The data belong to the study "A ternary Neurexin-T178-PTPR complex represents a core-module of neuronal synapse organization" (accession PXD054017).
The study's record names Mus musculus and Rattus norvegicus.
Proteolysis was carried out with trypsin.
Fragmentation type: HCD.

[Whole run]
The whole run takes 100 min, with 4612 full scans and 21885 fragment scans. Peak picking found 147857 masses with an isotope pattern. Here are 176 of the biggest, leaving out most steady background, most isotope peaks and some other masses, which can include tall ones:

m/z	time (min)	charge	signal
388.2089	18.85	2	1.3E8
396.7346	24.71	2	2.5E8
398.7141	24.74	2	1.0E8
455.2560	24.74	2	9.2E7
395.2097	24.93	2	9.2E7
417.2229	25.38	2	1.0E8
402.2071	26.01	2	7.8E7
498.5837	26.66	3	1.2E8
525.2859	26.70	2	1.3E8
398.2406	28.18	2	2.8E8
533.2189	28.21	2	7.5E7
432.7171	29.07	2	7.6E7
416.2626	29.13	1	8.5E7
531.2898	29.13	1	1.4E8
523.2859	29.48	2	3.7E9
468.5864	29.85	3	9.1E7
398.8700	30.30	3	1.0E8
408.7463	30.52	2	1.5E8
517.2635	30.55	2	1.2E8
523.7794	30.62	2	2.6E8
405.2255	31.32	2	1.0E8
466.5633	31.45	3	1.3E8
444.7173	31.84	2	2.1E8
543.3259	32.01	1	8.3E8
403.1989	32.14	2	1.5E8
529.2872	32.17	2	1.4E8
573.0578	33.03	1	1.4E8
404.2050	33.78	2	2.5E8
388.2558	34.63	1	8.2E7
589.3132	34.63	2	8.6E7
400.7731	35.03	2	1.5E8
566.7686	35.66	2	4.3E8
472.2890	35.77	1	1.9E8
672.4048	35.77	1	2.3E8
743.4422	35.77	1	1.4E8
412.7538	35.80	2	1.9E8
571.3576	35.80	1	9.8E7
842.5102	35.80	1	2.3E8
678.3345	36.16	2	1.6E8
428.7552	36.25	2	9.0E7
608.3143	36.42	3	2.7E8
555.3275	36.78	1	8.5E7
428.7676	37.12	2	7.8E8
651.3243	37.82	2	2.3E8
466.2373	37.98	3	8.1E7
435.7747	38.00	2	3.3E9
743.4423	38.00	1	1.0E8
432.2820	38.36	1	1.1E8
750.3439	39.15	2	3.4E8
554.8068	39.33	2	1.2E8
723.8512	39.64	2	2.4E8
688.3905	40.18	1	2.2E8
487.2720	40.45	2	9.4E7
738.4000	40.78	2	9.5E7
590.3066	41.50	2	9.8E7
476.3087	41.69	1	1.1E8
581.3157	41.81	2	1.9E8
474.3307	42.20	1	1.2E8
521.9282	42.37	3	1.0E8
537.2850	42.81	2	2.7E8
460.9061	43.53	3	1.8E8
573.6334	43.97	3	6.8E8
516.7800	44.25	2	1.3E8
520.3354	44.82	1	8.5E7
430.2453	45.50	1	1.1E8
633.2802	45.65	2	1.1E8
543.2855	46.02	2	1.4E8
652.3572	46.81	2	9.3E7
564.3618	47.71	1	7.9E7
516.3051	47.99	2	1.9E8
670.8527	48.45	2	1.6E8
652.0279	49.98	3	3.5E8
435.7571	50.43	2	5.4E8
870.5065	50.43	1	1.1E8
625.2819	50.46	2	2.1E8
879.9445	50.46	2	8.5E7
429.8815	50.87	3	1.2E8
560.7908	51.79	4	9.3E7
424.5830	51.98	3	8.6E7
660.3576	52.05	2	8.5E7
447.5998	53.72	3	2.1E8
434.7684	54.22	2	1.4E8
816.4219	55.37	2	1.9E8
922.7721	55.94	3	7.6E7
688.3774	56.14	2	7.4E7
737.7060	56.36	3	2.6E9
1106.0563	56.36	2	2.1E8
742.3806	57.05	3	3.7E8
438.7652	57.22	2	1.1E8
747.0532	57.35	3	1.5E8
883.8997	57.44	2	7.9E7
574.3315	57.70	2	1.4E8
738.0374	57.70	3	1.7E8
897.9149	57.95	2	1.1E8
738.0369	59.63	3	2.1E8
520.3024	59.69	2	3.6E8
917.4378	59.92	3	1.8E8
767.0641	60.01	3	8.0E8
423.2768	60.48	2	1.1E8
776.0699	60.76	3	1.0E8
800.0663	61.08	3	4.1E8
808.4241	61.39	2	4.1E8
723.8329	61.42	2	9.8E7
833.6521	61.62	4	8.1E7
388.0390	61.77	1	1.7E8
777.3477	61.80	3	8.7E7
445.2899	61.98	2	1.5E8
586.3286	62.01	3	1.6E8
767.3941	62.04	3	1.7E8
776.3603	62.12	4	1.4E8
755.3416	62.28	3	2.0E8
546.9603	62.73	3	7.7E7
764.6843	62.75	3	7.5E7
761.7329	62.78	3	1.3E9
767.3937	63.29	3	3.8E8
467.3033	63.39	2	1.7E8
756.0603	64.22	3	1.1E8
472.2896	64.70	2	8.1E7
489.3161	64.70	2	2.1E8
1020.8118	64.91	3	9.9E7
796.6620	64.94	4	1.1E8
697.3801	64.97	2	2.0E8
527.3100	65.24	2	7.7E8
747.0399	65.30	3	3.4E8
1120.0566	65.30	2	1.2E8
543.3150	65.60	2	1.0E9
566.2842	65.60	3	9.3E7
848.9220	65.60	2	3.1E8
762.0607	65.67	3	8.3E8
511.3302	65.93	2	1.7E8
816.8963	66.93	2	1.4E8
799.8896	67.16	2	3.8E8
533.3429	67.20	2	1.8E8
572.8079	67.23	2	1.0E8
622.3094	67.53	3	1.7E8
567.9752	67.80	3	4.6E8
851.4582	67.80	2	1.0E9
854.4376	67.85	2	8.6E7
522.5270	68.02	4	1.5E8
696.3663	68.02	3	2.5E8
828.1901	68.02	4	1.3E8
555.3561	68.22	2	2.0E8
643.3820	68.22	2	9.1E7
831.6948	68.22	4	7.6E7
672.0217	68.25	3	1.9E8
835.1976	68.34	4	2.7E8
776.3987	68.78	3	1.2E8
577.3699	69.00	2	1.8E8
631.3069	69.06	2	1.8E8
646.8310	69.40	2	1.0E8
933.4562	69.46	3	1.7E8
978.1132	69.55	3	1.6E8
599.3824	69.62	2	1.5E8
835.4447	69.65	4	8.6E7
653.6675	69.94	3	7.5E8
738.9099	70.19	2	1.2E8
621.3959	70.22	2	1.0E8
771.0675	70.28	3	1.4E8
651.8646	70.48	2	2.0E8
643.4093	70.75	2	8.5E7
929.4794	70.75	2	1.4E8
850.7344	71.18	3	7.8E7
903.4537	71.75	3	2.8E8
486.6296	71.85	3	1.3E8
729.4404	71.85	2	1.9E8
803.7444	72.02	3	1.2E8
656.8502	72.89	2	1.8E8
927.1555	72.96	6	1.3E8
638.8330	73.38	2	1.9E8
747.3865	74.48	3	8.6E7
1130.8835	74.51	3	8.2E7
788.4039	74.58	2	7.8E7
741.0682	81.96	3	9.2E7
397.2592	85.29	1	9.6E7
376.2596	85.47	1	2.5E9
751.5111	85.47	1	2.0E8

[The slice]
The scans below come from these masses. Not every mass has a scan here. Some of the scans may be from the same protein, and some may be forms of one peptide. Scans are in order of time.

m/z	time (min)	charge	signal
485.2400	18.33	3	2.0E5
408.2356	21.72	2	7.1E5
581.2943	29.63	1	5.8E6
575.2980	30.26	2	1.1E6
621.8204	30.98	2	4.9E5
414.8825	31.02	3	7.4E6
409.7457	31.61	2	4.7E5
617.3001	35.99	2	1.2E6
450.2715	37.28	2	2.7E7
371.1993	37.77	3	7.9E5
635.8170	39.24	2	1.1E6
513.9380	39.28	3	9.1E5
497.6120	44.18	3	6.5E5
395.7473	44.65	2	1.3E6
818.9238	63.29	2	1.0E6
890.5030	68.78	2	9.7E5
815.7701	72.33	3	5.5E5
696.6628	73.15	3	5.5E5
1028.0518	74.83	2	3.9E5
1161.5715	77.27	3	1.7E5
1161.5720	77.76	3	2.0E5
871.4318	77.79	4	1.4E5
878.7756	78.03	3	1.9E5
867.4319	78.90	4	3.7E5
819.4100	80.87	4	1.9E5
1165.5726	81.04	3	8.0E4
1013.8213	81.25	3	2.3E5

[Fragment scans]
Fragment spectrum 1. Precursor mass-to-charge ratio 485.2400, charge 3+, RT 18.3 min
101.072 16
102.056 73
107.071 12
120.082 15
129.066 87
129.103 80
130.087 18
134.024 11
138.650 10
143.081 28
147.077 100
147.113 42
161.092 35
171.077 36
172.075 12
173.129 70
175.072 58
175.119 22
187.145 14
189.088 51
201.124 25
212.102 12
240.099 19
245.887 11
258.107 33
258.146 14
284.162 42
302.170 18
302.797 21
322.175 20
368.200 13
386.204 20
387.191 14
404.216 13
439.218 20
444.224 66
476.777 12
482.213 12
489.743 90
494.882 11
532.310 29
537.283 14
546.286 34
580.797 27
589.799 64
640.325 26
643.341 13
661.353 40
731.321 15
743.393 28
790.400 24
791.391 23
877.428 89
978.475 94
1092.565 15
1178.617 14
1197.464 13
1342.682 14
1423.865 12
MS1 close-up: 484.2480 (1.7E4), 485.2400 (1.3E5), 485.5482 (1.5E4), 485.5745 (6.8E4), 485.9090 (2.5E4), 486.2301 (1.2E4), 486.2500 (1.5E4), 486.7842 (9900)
Likeliest peptide: SSTSLTSEEKQEK
Certainty: very high, 99%
Peak identities: 147.077 = a2, 978.475 = y8, 489.743 = y8²⁺, 877.428 = y7, 129.103 = y1-H2O, 102.056 = immonium E, 173.129 = internal SL-CO, 589.799 = y10²⁺, 175.072 = b2, 189.088 = internal ST, 284.162 = internal TSL-H2O, 147.113 = y1, 661.353 = y5, 171.077 = internal ST-H2O, 161.092 = internal ST-CO, 546.286 = y9²⁺, 258.107 = b3-H2O, 532.310 = y4, 580.797 = y10-H2O²⁺, 640.325 = y11²⁺, 201.124 = internal SL, 790.400 = y6, 322.175 = y5-H2O²⁺, 439.218 = y7²⁺, 386.204 = y3-H2O, 302.170 = internal TSL, 130.087 = y1-NH3, 101.072 = immonium Q, 387.191 = y3-NH3, 537.283 = y9-H2O²⁺, 258.146 = y2-H2O, 404.216 = y3, 643.341 = y5-H2O

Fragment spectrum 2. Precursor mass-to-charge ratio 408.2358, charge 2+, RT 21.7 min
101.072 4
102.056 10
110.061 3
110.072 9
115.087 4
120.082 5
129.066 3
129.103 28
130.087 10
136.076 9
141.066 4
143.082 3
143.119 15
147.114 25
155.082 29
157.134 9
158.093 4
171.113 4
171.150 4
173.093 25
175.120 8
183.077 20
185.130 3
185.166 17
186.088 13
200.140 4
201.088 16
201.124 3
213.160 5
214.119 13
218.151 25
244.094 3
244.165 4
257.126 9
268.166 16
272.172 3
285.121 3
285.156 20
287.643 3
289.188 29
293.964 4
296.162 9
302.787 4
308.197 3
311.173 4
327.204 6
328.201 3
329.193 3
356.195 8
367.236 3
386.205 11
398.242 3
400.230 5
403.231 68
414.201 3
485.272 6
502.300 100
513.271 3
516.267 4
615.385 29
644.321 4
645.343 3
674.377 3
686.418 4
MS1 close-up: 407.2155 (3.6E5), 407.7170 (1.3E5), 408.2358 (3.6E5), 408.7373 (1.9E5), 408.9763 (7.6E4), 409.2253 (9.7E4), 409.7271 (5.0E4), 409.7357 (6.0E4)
Likeliest peptide: EAIVNAAK
Certainty: very high, 99%
Peak identities: 502.300 = y5, 403.231 = y4, 615.385 = y6, 289.188 = y3, 129.103 = y1-H2O, 218.151 = y2, 147.114 = y1, 173.093 = a2, 183.077 = b2-H2O, 285.156 = internal VNA, 185.166 = internal IV-CO, 201.088 = b2, 214.119 = internal VN, 186.088 = internal NA, 386.205 = y4-NH3, 102.056 = a1, 130.087 = y1-NH3, 257.126 = internal NAA, 296.162 = b3-H2O, 157.134 = internal AI-CO, 356.195 = internal VNAA, 327.204 = internal IVN, 485.272 = y5-NH3, 213.160 = internal IV, 158.093 = internal NA-CO, 200.140 = y2-H2O, 686.418 = y7, 115.087 = internal AA-CO, 185.130 = internal AI, 398.242 = internal AIVN, 201.124 = y2-NH3, 308.197 = y6²⁺, 143.082 = internal AA

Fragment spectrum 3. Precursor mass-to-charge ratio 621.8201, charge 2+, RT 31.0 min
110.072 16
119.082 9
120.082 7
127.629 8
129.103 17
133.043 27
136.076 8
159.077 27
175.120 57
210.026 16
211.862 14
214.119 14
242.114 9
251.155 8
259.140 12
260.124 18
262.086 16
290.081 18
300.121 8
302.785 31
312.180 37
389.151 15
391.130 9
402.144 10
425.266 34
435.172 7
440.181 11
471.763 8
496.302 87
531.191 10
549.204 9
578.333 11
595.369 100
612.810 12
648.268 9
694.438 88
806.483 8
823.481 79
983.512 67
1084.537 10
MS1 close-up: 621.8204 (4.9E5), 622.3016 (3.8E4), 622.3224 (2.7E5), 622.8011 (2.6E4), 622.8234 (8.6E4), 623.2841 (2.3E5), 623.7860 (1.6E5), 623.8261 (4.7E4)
Likeliest peptide: TGTC[Carbamidomethyl]EVVALHR
Certainty: very high, 99%
Peak identities: 595.369 = y5, 694.438 = y6, 496.302 = y4, 823.481 = y7, 983.512 = y8, 175.120 = y1, 312.180 = y2, 425.266 = y3, 159.077 = b2, 133.043 = immonium C(cam), 260.124 = b3, 290.081 = internal C[Carbamidomethyl]E, 262.086 = internal TC[Carbamidomethyl], 110.072 = immonium H, 389.151 = internal C[Carbamidomethyl]EV, 612.810 = prec-H2O²⁺, 402.144 = b4-H2O, 531.191 = b5-H2O, 242.114 = b3-H2O, 391.130 = internal TC[Carbamidomethyl]E, 648.268 = b6, 549.204 = b5

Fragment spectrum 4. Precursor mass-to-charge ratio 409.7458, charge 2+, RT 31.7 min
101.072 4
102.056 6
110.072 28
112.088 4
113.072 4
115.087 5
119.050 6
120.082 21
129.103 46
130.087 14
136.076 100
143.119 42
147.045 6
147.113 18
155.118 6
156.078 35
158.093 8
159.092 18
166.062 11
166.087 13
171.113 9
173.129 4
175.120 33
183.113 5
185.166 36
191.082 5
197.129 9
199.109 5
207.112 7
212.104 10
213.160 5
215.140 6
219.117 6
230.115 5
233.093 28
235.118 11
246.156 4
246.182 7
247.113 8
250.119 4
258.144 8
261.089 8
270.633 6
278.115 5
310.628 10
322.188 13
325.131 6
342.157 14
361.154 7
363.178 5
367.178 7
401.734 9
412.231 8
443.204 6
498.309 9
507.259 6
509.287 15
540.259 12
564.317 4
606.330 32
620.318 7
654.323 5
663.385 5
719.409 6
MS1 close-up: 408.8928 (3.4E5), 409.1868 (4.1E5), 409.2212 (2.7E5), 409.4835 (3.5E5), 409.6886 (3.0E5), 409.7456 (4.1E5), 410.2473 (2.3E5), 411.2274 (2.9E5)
Likeliest peptide: VIGTAMVK
Certainty: high, 90%
Peak identities: 129.103 = y1-H2O, 185.166 = a2, 606.330 = y6, 147.113 = y1, 130.087 = y1-NH3, 246.182 = y2, 719.409 = y7, 213.160 = b2

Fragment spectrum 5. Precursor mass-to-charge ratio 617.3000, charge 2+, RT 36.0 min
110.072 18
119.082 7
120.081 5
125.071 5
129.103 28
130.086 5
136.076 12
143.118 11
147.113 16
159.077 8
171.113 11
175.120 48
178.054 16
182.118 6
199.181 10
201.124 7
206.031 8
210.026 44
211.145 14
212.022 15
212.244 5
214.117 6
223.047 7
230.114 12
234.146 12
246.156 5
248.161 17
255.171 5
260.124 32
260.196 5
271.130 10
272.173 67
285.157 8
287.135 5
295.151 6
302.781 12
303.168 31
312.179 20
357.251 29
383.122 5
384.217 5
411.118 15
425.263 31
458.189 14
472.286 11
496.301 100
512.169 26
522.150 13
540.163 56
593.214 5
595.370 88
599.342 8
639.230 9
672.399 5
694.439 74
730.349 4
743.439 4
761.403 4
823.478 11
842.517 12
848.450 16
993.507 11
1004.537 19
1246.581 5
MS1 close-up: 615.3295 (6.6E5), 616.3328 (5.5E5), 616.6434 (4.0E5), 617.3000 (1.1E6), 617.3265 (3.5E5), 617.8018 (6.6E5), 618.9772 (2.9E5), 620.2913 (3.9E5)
Compared with scan 3, this peptide measures about 9.04 Da lighter. Shared peaks include scan 3's b3, y1, y2, y3, y4, y5, y6 and y7. Moved by the same mass: that scan's b5 to 540.163, b6 to 639.230.
Likeliest peptide: TGTC[Trioxidation]EVVALHR
Certainty: high, 90%
Peak identities: 496.301 = y4, 595.370 = y5, 694.439 = y6, 540.163 = b5, 175.120 = y1, 260.124 = b3, 425.263 = y3, 512.169 = a5, 312.179 = y2, 110.072 = immonium H, 411.118 = b4, 522.150 = b5-H2O, 823.478 = y7, 143.118 = internal VA-CO, 171.113 = internal VA, 639.230 = b6, 159.077 = b2, 295.151 = y2-NH3, 383.122 = a4

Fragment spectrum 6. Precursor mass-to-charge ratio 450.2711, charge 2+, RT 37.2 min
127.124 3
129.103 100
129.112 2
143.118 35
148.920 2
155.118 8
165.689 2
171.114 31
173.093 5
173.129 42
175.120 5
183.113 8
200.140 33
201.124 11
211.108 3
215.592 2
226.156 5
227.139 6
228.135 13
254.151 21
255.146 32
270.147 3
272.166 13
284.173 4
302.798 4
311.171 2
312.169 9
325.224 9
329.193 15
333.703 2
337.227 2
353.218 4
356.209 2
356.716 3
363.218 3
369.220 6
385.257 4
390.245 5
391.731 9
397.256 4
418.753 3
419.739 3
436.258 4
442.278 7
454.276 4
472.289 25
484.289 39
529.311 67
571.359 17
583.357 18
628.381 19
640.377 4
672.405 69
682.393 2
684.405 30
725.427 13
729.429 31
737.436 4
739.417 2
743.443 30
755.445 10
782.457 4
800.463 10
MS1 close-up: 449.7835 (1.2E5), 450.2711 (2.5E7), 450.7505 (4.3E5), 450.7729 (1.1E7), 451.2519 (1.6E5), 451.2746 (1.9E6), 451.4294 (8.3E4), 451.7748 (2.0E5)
Likeliest peptide: no reliable match

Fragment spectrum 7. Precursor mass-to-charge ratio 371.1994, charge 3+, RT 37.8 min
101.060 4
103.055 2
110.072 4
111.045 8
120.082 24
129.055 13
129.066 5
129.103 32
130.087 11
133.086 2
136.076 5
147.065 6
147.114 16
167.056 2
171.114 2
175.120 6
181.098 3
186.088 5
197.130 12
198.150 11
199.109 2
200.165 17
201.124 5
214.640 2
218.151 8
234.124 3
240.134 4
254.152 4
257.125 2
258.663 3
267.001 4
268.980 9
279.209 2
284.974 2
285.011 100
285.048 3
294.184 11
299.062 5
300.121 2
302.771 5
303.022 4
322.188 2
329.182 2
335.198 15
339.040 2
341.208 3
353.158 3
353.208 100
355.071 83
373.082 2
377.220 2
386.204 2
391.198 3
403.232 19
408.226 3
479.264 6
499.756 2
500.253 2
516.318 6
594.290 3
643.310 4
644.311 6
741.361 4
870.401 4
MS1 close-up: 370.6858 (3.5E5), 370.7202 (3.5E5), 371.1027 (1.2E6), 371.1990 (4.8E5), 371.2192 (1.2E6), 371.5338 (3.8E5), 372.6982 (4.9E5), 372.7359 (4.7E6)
Likeliest peptide: IKEFDANFK
Certainty: high, 90%
Peak identities: 129.103 = y1-H2O, 120.082 = immonium F, 147.114 = y1, 294.184 = y2, 130.087 = y1-NH3, 479.264 = y4, 240.134 = y4²⁺, 870.401 = y7, 741.361 = y6, 408.226 = y3, 594.290 = y5, 391.198 = y3-NH3, 500.253 = y8²⁺ isotope, 499.756 = y8²⁺

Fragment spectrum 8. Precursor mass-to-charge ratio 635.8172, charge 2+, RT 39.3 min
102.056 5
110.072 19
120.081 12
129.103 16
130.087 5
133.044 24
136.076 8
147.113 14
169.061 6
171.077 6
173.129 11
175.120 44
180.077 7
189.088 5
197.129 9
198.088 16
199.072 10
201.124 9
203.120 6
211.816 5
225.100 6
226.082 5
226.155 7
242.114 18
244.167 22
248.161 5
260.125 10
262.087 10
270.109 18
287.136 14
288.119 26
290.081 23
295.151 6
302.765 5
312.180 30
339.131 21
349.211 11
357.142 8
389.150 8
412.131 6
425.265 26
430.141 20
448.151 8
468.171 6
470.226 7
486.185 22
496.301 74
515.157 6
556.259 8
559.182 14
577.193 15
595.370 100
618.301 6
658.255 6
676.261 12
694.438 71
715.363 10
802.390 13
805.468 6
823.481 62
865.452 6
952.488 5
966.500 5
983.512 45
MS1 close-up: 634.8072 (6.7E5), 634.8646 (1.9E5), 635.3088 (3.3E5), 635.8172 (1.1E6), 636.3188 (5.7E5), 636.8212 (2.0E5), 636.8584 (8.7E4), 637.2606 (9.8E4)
Relative to scan 3, this peptide measures about 27.99 Da heavier. Shared peaks include scan 3's y1, y2, y3, y4, y5, y6, y7 and y8. Moved by the same mass: scan 3's b3 to 288.119, b5 to 577.193, b6 to 676.261.
Likeliest peptide: [Formyl]-TGTC[Carbamidomethyl]EVVALHR
Certainty: high, 90%
Peak identities: 595.370 = y5, 496.301 = y4, 694.438 = y6, 823.481 = y7, 983.512 = y8, 175.120 = y1, 312.180 = y2, 425.265 = y3, 288.119 = b3, 133.044 = immonium C(cam), 290.081 = internal C[Carbamidomethyl]E, 430.141 = b4-H2O, 110.072 = immonium H, 270.109 = b3-H2O, 577.193 = b5, 559.182 = b5-H2O, 676.261 = b6, 262.087 = internal TC[Carbamidomethyl], 260.125 = a3, 389.150 = internal C[Carbamidomethyl]EV, 448.151 = b4, 169.061 = b2-H2O, 805.468 = y7-H2O, 295.151 = y2-NH3, 658.255 = b6-H2O, 102.056 = a1

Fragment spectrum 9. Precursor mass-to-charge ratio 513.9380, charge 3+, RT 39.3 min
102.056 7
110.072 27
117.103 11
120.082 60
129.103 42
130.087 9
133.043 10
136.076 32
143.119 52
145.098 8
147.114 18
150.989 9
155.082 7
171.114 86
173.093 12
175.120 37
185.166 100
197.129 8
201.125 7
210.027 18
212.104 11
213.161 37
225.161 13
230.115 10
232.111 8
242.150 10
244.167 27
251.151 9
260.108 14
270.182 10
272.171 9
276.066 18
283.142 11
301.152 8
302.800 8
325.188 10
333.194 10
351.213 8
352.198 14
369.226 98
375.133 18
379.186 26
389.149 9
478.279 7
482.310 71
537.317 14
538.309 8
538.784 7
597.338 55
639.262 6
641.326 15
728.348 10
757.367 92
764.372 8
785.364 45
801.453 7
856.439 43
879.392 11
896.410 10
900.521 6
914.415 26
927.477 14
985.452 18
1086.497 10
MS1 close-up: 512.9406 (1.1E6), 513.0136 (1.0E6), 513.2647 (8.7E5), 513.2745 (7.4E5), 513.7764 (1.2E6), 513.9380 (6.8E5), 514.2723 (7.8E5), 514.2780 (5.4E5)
Likeliest peptide: LVLGATAEGSGGGHWK
Certainty: very high, 99%
Peak identities: 185.166 = a2, 785.364 = y8, 129.103 = y1-H2O, 213.161 = b2, 110.072 = immonium H, 914.415 = y9, 985.452 = y10, 147.114 = y1, 641.326 = y6, 212.104 = internal GAT-H2O, 333.194 = y2, 230.115 = internal GAT, 896.410 = y9-H2O, 728.348 = y7, 1086.497 = y11, 270.182 = internal VLG, 242.150 = internal LGA, 130.087 = y1-NH3, 301.152 = internal GATA, 102.056 = immonium E

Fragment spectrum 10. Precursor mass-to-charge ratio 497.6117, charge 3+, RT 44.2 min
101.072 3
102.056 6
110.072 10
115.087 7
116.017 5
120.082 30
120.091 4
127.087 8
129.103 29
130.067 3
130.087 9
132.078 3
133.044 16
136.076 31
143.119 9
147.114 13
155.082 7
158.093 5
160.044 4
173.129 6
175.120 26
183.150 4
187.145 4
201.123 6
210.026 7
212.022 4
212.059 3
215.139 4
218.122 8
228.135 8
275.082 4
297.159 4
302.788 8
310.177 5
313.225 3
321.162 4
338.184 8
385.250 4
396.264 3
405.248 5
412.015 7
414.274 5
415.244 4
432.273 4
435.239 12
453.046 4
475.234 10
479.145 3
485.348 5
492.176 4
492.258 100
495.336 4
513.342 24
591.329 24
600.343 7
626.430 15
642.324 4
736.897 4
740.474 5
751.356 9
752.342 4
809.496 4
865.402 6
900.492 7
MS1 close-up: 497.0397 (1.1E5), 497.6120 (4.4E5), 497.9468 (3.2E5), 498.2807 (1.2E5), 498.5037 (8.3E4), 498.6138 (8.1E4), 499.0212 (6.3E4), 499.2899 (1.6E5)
Likeliest peptide: KATLVLNC[Carbamidomethyl]VGPYR
Certainty: very high, 99%
Peak identities: 492.258 = y4, 136.076 = immonium Y, 175.120 = y1, 513.342 = b5, 591.329 = y5, 133.044 = immonium C(cam), 626.430 = b6, 435.239 = y3, 475.234 = y4-NH3, 751.356 = y6, 218.122 = y3²⁺, 228.135 = internal LN, 338.184 = y2, 127.087 = internal GP-CO, 155.082 = internal GP, 900.492 = b8, 865.402 = y7, 740.474 = b7, 158.093 = y1-NH3, 485.348 = a5, 414.274 = b4, 215.139 = internal TL, 321.162 = y2-NH3, 187.145 = internal TL-CO, 495.336 = b5-H2O, 275.082 = internal NC[Carbamidomethyl], 385.250 = internal ATLV, 396.264 = b4-H2O

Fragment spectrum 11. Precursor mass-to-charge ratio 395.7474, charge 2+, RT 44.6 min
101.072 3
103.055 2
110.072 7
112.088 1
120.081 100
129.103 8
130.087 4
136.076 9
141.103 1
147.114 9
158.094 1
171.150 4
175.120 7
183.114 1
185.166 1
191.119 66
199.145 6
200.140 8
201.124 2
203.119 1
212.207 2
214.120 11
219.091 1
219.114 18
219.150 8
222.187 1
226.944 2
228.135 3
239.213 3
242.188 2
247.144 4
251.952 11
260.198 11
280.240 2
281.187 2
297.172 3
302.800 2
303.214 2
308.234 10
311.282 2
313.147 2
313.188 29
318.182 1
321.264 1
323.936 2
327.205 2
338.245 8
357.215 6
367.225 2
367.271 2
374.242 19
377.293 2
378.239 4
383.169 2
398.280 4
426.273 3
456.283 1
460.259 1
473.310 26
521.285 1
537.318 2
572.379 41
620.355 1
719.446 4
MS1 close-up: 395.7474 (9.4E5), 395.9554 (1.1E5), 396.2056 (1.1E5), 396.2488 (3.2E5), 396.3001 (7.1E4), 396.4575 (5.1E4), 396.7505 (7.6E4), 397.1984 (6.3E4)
Likeliest peptide: AFVVNIK
Certainty: very high, 99%
Peak identities: 120.081 = immonium F, 191.119 = a2, 572.379 = y5, 313.188 = internal VVN, 473.310 = y4, 374.242 = y3, 219.114 = b2, 214.120 = internal VN, 260.198 = y2, 147.114 = y1, 200.140 = internal NI-CO, 129.103 = y1-H2O, 219.150 = internal FV-CO, 199.145 = internal VV, 357.215 = y3-NH3, 171.150 = internal VV-CO, 719.446 = y6, 247.144 = internal FV, 130.087 = y1-NH3, 228.135 = internal NI, 426.273 = internal VVNI, 327.205 = internal VNI, 242.188 = y2-H2O, 456.283 = y4-NH3, 318.182 = b3, 460.259 = internal FVVN

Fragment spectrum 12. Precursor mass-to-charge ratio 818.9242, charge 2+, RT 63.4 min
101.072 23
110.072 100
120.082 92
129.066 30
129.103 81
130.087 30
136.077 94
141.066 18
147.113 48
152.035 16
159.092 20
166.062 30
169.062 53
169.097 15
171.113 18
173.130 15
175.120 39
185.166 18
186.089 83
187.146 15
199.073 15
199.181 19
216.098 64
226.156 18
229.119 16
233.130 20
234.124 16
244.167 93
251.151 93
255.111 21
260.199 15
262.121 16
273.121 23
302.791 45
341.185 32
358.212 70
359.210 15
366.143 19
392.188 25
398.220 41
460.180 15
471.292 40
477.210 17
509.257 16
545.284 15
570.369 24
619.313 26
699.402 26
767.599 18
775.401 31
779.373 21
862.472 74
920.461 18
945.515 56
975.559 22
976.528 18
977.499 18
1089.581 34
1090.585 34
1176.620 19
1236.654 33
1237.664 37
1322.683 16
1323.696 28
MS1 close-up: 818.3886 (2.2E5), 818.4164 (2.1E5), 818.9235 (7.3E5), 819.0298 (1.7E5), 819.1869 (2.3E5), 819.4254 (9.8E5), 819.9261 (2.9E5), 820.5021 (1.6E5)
Likeliest peptide: GQSQFNIYEVINPK
Certainty: very high, 99%
Peak identities: 136.077 = immonium Y, 244.167 = y2, 120.082 = immonium F, 186.089 = b2, 129.103 = y1-H2O, 862.472 = y7, 358.212 = y3, 216.098 = internal QS, 169.062 = b2-NH3, 147.113 = y1, 471.292 = y4, 1237.664 = y10 isotope, 1090.585 = y9 isotope, 1089.581 = y9, 1236.654 = y10, 341.185 = y3-NH3, 130.087 = y1-NH3, 699.402 = y6, 570.369 = y5, 273.121 = b3, 101.072 = immonium Q, 975.559 = y8, 255.111 = b3-H2O, 226.156 = y2-H2O, 477.210 = internal SQFN, 262.121 = internal FN, 229.119 = internal EV, 234.124 = internal FN-CO

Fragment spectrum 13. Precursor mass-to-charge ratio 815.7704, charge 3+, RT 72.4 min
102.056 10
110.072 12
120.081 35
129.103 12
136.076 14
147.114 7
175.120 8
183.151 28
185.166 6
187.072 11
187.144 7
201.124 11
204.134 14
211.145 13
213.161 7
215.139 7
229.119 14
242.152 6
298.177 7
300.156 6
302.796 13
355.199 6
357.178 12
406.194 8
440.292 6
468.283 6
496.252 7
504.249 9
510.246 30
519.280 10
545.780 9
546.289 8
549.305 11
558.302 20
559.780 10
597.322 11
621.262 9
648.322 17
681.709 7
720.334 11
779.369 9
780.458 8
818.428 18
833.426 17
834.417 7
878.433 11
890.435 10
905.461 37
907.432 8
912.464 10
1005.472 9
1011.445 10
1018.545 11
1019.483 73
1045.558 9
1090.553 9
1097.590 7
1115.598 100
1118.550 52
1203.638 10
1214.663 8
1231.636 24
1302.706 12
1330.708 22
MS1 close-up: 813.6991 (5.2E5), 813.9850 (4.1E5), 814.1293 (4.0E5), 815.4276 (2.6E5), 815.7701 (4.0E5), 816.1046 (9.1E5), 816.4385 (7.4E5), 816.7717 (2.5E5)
Likeliest peptide: FSRDDVIGEVLVPLSGIELSDGK
Certainty: very high, 99%
Peak identities: 1115.598 = y11, 1019.483 = b9, 1118.550 = b10, 905.461 = y9, 120.081 = immonium F, 510.246 = b9²⁺, 183.151 = internal PL-CO, 1231.636 = b11, 1330.708 = b12, 558.302 = y11²⁺, 818.428 = y8, 833.426 = b7, 648.322 = y6, 229.119 = internal EV, 204.134 = y2, 211.145 = internal PL, 129.103 = y1-H2O, 1302.706 = a12, 1018.545 = y10, 201.124 = internal LS, 597.322 = internal PLSGIE, 187.072 = internal GE, 720.334 = b6, 519.280 = y5, 102.056 = immonium E, 1203.638 = a11, 890.435 = b8, 559.780 = b10²⁺, 621.262 = b5, 1090.553 = a10, 406.194 = y4, 1214.663 = y12, 1097.590 = y11-H2O, 147.114 = y1, 298.177 = internal PLS, 213.161 = internal VI, 300.156 = internal IGE, 185.166 = internal VI-CO, 355.199 = internal PLSG, 468.283 = internal PLSGI

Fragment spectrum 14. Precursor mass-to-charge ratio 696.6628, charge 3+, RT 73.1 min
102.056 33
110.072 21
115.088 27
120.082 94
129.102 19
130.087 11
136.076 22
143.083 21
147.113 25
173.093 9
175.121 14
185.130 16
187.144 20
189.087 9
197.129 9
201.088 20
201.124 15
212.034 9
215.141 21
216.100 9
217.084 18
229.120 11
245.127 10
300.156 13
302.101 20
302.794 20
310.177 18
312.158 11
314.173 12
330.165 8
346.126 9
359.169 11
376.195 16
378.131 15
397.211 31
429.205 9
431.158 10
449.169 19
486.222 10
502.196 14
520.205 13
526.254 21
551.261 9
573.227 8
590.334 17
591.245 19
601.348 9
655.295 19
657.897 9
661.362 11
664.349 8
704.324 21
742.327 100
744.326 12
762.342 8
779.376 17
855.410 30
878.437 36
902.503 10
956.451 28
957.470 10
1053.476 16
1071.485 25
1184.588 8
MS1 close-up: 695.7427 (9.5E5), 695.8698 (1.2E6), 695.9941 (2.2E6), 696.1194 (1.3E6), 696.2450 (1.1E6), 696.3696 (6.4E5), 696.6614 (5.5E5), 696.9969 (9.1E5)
Likeliest peptide: AAFDDAIAELDTLSEESYK
Certainty: very high, 99%
Peak identities: 742.327 = y6, 120.082 = immonium F, 102.056 = immonium E, 397.211 = y3, 855.410 = y7, 956.451 = y8, 115.088 = a2, 147.113 = y1, 1071.485 = y9, 136.076 = immonium Y, 215.141 = internal TL, 143.083 = b2, 526.254 = y4, 704.324 = b7, 302.101 = internal DDA, 201.088 = internal AE, 187.144 = internal TL-CO, 129.102 = y1-H2O, 449.169 = internal AFDD, 591.245 = b6, 655.295 = y5, 310.177 = y2, 217.084 = internal DT, 185.130 = internal AI, 1053.476 = y9-H2O, 201.124 = internal LS, 378.131 = internal FDD, 502.196 = b5-H2O, 300.156 = internal DAI, 520.205 = b5, 314.173 = internal IAE, 312.158 = internal LDT-H2O, 130.087 = y1-NH3, 229.120 = internal LD, 173.093 = internal AE-CO, 346.126 = internal SEE, 189.087 = internal DT-CO, 197.129 = internal TL-H2O, 330.165 = internal LDT, 1184.588 = y10, 573.227 = b6-H2O

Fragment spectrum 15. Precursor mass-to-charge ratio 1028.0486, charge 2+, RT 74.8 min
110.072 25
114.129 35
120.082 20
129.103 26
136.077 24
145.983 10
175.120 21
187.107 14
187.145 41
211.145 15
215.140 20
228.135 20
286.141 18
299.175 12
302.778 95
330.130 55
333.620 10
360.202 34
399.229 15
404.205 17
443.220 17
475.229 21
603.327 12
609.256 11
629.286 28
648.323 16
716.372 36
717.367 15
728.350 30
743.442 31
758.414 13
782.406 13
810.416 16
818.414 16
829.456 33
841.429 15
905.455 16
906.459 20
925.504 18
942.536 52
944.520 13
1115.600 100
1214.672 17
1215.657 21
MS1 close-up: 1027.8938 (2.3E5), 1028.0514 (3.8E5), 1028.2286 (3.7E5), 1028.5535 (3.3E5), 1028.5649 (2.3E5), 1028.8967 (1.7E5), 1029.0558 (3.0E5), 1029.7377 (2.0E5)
Relative to scan 13, the neutral mass is about 390.21 Da lighter. Shared peaks include that scan's y6, y8, y9, y11 and y12. Shifted by that mass: scan 13's b6 to 330.130 (b3 here), b7 to 443.220 (b4 here), b9 to 629.286 (b6 here), b10 to 728.350 (b7 here), b11 to 841.429 (b8 here).
Likeliest peptide: DDVIGEVLVPLSGIELSDGK
Certainty: high, 90%
Peak identities: 1115.600 = y11, 330.130 = b3, 728.350 = b7, 629.286 = b6, 129.103 = y1-H2O, 286.141 = internal GEV, 443.220 = b4, 1214.672 = y12, 648.323 = y6, 905.455 = y9, 818.414 = y8, 841.429 = b8, 187.107 = y2-NH3

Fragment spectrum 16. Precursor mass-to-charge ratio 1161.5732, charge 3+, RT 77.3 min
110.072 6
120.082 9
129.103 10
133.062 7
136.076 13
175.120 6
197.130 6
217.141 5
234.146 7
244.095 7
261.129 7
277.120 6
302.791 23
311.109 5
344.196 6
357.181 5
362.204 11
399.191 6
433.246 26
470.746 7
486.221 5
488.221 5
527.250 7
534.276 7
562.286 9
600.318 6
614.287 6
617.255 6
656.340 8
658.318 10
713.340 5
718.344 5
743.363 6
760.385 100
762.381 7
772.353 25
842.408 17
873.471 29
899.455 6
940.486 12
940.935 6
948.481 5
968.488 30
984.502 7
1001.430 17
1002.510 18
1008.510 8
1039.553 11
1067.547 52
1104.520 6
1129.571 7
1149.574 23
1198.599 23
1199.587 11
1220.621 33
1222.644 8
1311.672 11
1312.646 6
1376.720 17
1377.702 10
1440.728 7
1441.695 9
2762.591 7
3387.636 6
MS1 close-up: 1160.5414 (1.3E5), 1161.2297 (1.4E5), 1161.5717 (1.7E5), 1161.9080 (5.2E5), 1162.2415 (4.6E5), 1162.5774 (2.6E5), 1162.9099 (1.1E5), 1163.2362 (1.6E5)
Likeliest peptide: SAIRDDNPVVMLENELM[Oxidation]YGVAFELPTEAQSK
Certainty: very high, 99%
Peak identities: 760.385 = y7, 1067.547 = b10, 1220.621 = y11, 968.488 = b9, 873.471 = y8, 433.246 = y4, 772.353 = b7, 1149.574 = y10, 1198.599 = b11, 1002.510 = y9, 1376.720 = y13, 842.408 = b15²⁺, 136.076 = immonium Y, 940.486 = a9, 1311.672 = b12, 1039.553 = a10, 1199.587 = y21-H2O²⁺, 362.204 = y3, 658.318 = b6, 129.103 = y1-H2O, 562.286 = y5, 120.082 = immonium F, 656.340 = b12²⁺, 527.250 = internal PTEAQ, 1440.728 = b13, 234.146 = y2, 244.095 = internal EN, 534.276 = b10²⁺, 984.502 = y9-H2O, 261.129 = internal LM[Oxidation], 743.363 = y7-NH3, 344.196 = y3-H2O, 197.130 = internal PV, 277.120 = internal FE, 399.191 = internal PTEA, 357.181 = internal LEN, 488.221 = internal MLEN, 486.221 = internal LENE, 311.109 = internal M[Oxidation]Y

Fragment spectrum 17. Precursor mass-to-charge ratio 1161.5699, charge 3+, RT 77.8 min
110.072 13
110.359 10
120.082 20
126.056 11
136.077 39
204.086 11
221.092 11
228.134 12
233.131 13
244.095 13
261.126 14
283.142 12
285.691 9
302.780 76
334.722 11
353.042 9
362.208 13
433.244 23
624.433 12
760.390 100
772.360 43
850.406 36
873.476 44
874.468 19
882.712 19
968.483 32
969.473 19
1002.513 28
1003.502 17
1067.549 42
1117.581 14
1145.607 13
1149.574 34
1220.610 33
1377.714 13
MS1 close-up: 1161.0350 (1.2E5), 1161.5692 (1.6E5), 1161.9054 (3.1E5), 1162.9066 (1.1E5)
The same precursor as scan 16. A modification may sit on another residue here, which would move the fragments between the two sites. The peaks in common include that scan's b10, y3, y4, y7, y8, y9, y10 and y11.
Likeliest peptide: SAIRDDNPVVM[Oxidation]LENELMYGVAFELPTEAQSK
Certainty: high, 85%
Runners-up: SAIRDDNPVVMLENELM[Oxidation]YGVAFELPTEAQSK [very low, 5%]
Peak identities, taking the likeliest candidate: 760.390 = y7, 873.476 = y8, 772.360 = b7, 1067.549 = b10, 136.077 = immonium Y, 850.406 = b15²⁺, 1149.574 = y10, 1220.610 = y11, 968.483 = b9, 1002.513 = y9, 433.244 = y4, 120.082 = immonium F, 261.126 = internal M[Oxidation]L, 244.095 = internal EN, 362.208 = y3, 233.131 = internal M[Oxidation]L-CO, 228.134 = internal GVA, 221.092 = internal YG

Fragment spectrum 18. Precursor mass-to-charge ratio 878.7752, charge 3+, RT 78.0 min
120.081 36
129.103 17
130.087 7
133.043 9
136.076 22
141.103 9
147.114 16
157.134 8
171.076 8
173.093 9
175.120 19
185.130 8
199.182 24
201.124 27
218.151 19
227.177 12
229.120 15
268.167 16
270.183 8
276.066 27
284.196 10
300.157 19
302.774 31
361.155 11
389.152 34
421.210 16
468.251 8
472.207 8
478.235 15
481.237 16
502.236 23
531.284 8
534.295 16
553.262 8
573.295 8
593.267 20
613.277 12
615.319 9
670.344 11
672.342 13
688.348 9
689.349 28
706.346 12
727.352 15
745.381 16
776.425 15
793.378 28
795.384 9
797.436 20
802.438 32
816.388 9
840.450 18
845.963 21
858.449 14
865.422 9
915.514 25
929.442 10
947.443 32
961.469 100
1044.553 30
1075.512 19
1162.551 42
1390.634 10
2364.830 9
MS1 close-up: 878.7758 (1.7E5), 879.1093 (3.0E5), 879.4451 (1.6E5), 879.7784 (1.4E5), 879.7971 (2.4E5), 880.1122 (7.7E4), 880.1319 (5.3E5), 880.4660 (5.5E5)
Likeliest peptide: ATLSSEVGIIIC[Carbamidomethyl]DISNPASLDEMAK
Certainty: very high, 99%
Peak identities: 961.469 = y9, 1162.551 = y11, 389.152 = internal IC[Carbamidomethyl]D, 793.378 = y7, 201.124 = y2-NH3, 502.236 = internal IIC[Carbamidomethyl]D, 593.267 = y5, 1075.512 = y10, 218.151 = y2, 840.450 = b9-H2O, 129.103 = y1-H2O, 745.381 = b8, 268.167 = b3-H2O, 481.237 = y9²⁺, 147.114 = y1, 727.352 = b8-H2O, 478.235 = y4, 858.449 = b9, 706.346 = y6, 670.344 = b7-H2O, 284.196 = internal GII, 1390.634 = y13, 688.348 = b7, 133.043 = immonium C(cam), 173.093 = b2, 270.183 = internal VGI, 130.087 = y1-NH3

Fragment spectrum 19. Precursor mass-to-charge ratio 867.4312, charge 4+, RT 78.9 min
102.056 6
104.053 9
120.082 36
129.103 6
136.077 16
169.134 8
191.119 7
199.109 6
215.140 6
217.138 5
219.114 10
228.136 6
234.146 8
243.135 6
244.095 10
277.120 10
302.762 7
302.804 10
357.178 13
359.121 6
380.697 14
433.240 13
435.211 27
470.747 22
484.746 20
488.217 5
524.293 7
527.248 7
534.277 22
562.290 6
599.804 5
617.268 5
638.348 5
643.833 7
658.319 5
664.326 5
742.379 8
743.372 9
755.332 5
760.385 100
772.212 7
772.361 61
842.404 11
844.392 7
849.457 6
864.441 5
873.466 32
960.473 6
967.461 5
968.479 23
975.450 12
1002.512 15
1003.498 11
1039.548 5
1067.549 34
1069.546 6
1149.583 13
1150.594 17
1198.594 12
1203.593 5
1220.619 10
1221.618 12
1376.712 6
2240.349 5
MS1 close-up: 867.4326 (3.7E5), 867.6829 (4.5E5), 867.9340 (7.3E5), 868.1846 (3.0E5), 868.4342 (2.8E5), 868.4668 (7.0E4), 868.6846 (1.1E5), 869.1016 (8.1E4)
Compared with scan 17, the neutral mass is about 15.99 Da lighter. Recurring here: that scan's b9, b10, y4, y7, y8, y9, y10 and y11. Shifted by that mass, divided by the ion's charge: scan 17's b15²⁺ to 842.404.
Likeliest peptide: SAIRDDNPVVMLENELMYGVAFELPTEAQSK
Certainty: very high, 99%
Peak identities: 760.385 = y7, 772.361 = b7, 120.082 = immonium F, 1067.549 = b10, 873.466 = y8, 435.211 = b8²⁺, 968.479 = b9, 534.277 = b10²⁺, 484.746 = b9²⁺, 1150.594 = y10 isotope, 136.077 = immonium Y, 1002.512 = y9, 380.697 = y7²⁺, 357.178 = internal LEN, 433.240 = y4, 1149.583 = y10, 1221.618 = y11 isotope, 1198.594 = b11, 842.404 = b15²⁺, 1220.619 = y11, 244.095 = internal EN, 219.114 = internal AF, 277.120 = internal FE, 104.053 = immonium M, 234.146 = y2, 742.379 = y7-H2O, 527.248 = internal PTEAQ, 191.119 = internal AF-CO, 102.056 = immonium E, 215.140 = internal LE-CO, 129.103 = y1-H2O, 562.290 = y5, 228.136 = internal GVA, 1376.712 = y13, 199.109 = internal PT, 243.135 = internal LE, 658.319 = b6, 599.804 = b11²⁺, 488.217 = internal MLEN, 1203.593 = y11-NH3, 755.332 = b7-NH3

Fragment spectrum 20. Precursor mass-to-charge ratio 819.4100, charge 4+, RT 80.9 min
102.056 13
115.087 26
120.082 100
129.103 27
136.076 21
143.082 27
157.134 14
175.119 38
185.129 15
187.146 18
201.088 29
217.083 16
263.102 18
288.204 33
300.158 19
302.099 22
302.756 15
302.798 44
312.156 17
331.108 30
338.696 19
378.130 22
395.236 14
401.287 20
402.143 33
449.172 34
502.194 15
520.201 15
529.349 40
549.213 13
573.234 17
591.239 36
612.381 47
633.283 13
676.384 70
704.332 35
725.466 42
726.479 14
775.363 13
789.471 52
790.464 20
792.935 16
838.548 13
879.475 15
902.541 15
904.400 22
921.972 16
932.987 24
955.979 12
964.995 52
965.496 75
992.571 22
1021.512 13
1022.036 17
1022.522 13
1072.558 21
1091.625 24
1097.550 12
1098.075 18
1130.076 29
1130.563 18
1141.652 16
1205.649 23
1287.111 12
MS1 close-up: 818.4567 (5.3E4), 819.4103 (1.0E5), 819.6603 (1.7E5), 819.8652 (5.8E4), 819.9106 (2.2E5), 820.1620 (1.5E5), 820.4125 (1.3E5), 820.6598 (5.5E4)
Compared with scan 14, this peptide measures about 1186.64 Da heavier. The peaks in common include scan 14's b2, b5, b6 and b7.
Likeliest peptide: AAFDDAIAELDTLSEESYKDSTLIM[Oxidation]QLLR
Certainty: very high, 99%
Peak identities: 120.082 = immonium F, 965.496 = y16²⁺ isotope, 676.384 = y5, 964.995 = y16²⁺, 789.471 = y6, 612.381 = y5-CH4SO, 725.466 = y6-CH4SO, 529.349 = y4, 175.119 = y1, 591.239 = b6, 704.332 = b7, 288.204 = y2, 201.088 = internal AE, 143.082 = b2, 115.087 = a2, 932.987 = y16-CH4SO²⁺, 1205.649 = y10, 302.099 = internal DDA, 904.400 = b9, 378.130 = internal FDD, 136.076 = immonium Y, 401.287 = y3, 338.696 = y5²⁺, 300.158 = internal DAI, 263.102 = internal FD, 573.234 = b6-H2O, 1141.652 = y10-CH4SO, 217.083 = internal DT, 902.541 = y7, 520.201 = b5, 502.194 = b5-H2O, 185.129 = internal AI, 157.134 = internal AI-CO, 395.236 = y6²⁺, 775.363 = b8, 102.056 = immonium E, 1021.512 = y17²⁺, 838.548 = y7-CH4SO, 955.979 = y16-H2O²⁺

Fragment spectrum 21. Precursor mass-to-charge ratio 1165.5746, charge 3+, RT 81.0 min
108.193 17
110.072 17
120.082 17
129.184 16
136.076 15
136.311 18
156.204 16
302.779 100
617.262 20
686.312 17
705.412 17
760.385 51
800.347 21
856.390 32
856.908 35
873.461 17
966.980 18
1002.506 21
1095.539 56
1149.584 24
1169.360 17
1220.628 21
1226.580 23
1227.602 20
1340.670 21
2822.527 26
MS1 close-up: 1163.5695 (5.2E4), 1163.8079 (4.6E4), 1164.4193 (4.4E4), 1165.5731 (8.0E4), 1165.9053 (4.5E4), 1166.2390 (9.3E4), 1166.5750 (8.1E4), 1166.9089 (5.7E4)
Likeliest peptide: [Formyl]-SAIRDDNPVVMLENELMYGVAFELPTEAQSK
Certainty: very low, 35%
Peak identities: 1095.539 = b10, 760.385 = y7, 856.390 = b15²⁺, 1149.584 = y10, 1226.580 = b11, 1220.628 = y11, 1002.506 = y9, 800.347 = b7, 686.312 = b6, 120.082 = immonium F, 873.461 = y8, 136.076 = immonium Y

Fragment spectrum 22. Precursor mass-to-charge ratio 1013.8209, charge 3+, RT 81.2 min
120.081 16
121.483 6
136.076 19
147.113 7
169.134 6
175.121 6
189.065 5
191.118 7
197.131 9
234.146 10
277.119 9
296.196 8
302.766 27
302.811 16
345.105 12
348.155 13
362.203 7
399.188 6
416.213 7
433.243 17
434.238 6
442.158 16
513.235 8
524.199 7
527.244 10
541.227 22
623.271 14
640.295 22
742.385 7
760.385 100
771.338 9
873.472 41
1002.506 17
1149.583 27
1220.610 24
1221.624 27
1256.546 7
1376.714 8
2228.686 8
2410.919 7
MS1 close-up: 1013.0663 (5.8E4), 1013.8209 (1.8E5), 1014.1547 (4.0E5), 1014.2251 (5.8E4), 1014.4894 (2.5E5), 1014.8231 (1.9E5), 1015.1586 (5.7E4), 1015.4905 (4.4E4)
Against scan 19, the neutral mass is about 427.25 Da lighter. Shared peaks include that scan's y2, y4, y7, y8, y9, y10, y11 and y13. Shifted by that mass: scan 19's b7 to 345.105 (b3 here), b9 to 541.227 (b5 here), b10 to 640.295 (b6 here), b11 to 771.338 (b7 here).
Likeliest peptide: DDNPVVMLENELMYGVAFELPTEAQSK
Certainty: very high, 99%
Peak identities: 760.385 = y7, 873.472 = y8, 1149.583 = y10, 1221.624 = y11 isotope, 1220.610 = y11, 541.227 = b5, 640.295 = b6, 136.076 = immonium Y, 1002.506 = y9, 433.243 = y4, 120.081 = immonium F, 442.158 = b4, 623.271 = b6-NH3, 348.155 = internal AFE, 345.105 = b3, 234.146 = y2, 527.244 = internal PTEAQ, 771.338 = b7, 277.119 = internal FE, 197.131 = internal PV, 1376.714 = y13, 296.196 = internal PVV, 513.235 = a5, 147.113 = y1, 524.199 = b5-NH3, 416.213 = y4-NH3, 362.203 = y3, 1256.546 = b11, 742.385 = y7-H2O, 169.134 = internal PV-CO, 399.188 = internal PTEA

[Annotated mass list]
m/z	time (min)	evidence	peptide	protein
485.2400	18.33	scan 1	SSTSLTSEEKQEK	Syt4
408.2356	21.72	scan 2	EAIVNAAK	Cpne5
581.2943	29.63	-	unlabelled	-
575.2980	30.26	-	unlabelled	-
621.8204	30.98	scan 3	TGTC[Carbamidomethyl]EVVALHR	Tafa2
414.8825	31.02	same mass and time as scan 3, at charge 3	TGTC[Carbamidomethyl]EVVALHR	Tafa2
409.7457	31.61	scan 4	VIGTAMVK	Mrps17
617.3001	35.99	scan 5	TGTC[Trioxidation]EVVALHR	Tafa2
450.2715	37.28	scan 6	unlabelled	-
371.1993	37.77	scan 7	IKEFDANFK	Mrpl45
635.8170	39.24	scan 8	[Formyl]-TGTC[Carbamidomethyl]EVVALHR	Tafa2
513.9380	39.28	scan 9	LVLGATAEGSGGGHWK	Syt4
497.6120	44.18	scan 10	KATLVLNC[Carbamidomethyl]VGPYR	Sccpdh
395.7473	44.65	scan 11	AFVVNIK	Syt4
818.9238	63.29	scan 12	GQSQFNIYEVINPK	Cpne5
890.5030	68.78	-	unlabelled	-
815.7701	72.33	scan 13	FSRDDVIGEVLVPLSGIELSDGK	Syt4
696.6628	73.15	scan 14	AAFDDAIAELDTLSEESYK	Ywhae
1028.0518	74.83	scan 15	DDVIGEVLVPLSGIELSDGK	Syt4
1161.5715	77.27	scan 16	SAIRDDNPVVMLENELM[Oxidation]YGVAFELPTEAQSK	Pdhb
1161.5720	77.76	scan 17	SAIRDDNPVVM[Oxidation]LENELMYGVAFELPTEAQSK (site uncertain)	Pdhb
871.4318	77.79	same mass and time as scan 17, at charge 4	SAIRDDNPVVM[Oxidation]LENELMYGVAFELPTEAQSK (site uncertain)	Pdhb
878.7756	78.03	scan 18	ATLSSEVGIIIC[Carbamidomethyl]DISNPASLDEMAK	Sccpdh
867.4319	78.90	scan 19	SAIRDDNPVVMLENELMYGVAFELPTEAQSK	Pdhb
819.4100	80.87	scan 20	AAFDDAIAELDTLSEESYKDSTLIM[Oxidation]QLLR	Ywhae
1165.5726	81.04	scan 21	[Formyl]-SAIRDDNPVVMLENELMYGVAFELPTEAQSK (only a guess)	Pdhb, if the peptide is right
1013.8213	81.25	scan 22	DDNPVVMLENELMYGVAFELPTEAQSK	Pdhb

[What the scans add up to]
- Scans 1, 9, 11, 13 and 15: 5 peptides of Synaptotagmin-4 (Syt4, P50232, Rattus norvegicus). These scans cover residues 141-153, 169-175, 248-270 and 391-406 of its 425 residues.
- Scans 2 and 12: 2 peptides of Copine-5 (Cpne5, Q8JZW4, Mus musculus). These scans cover residues 277-290 and 473-480 of its 593 residues.
- Scans 10 and 18: 2 peptides of Saccharopine dehydrogenase-like oxidoreductase (Sccpdh, Q6AY30, Rattus norvegicus). These scans cover residues 66-103 of its 429 residues.
- Scans 14 and 20: 2 peptides of 14-3-3 protein epsilon (Ywhae, P62259, Mus musculus). These scans cover residues 197-225 of its 255 residues.
- Scans 16, 17, 19 and 22: 2 peptides of Pyruvate dehydrogenase E1 component subunit beta, mitochondrial (Pdhb, P49432, Rattus norvegicus). These scans cover residues 189-219 of its 359 residues. Scan 21 may belong here too.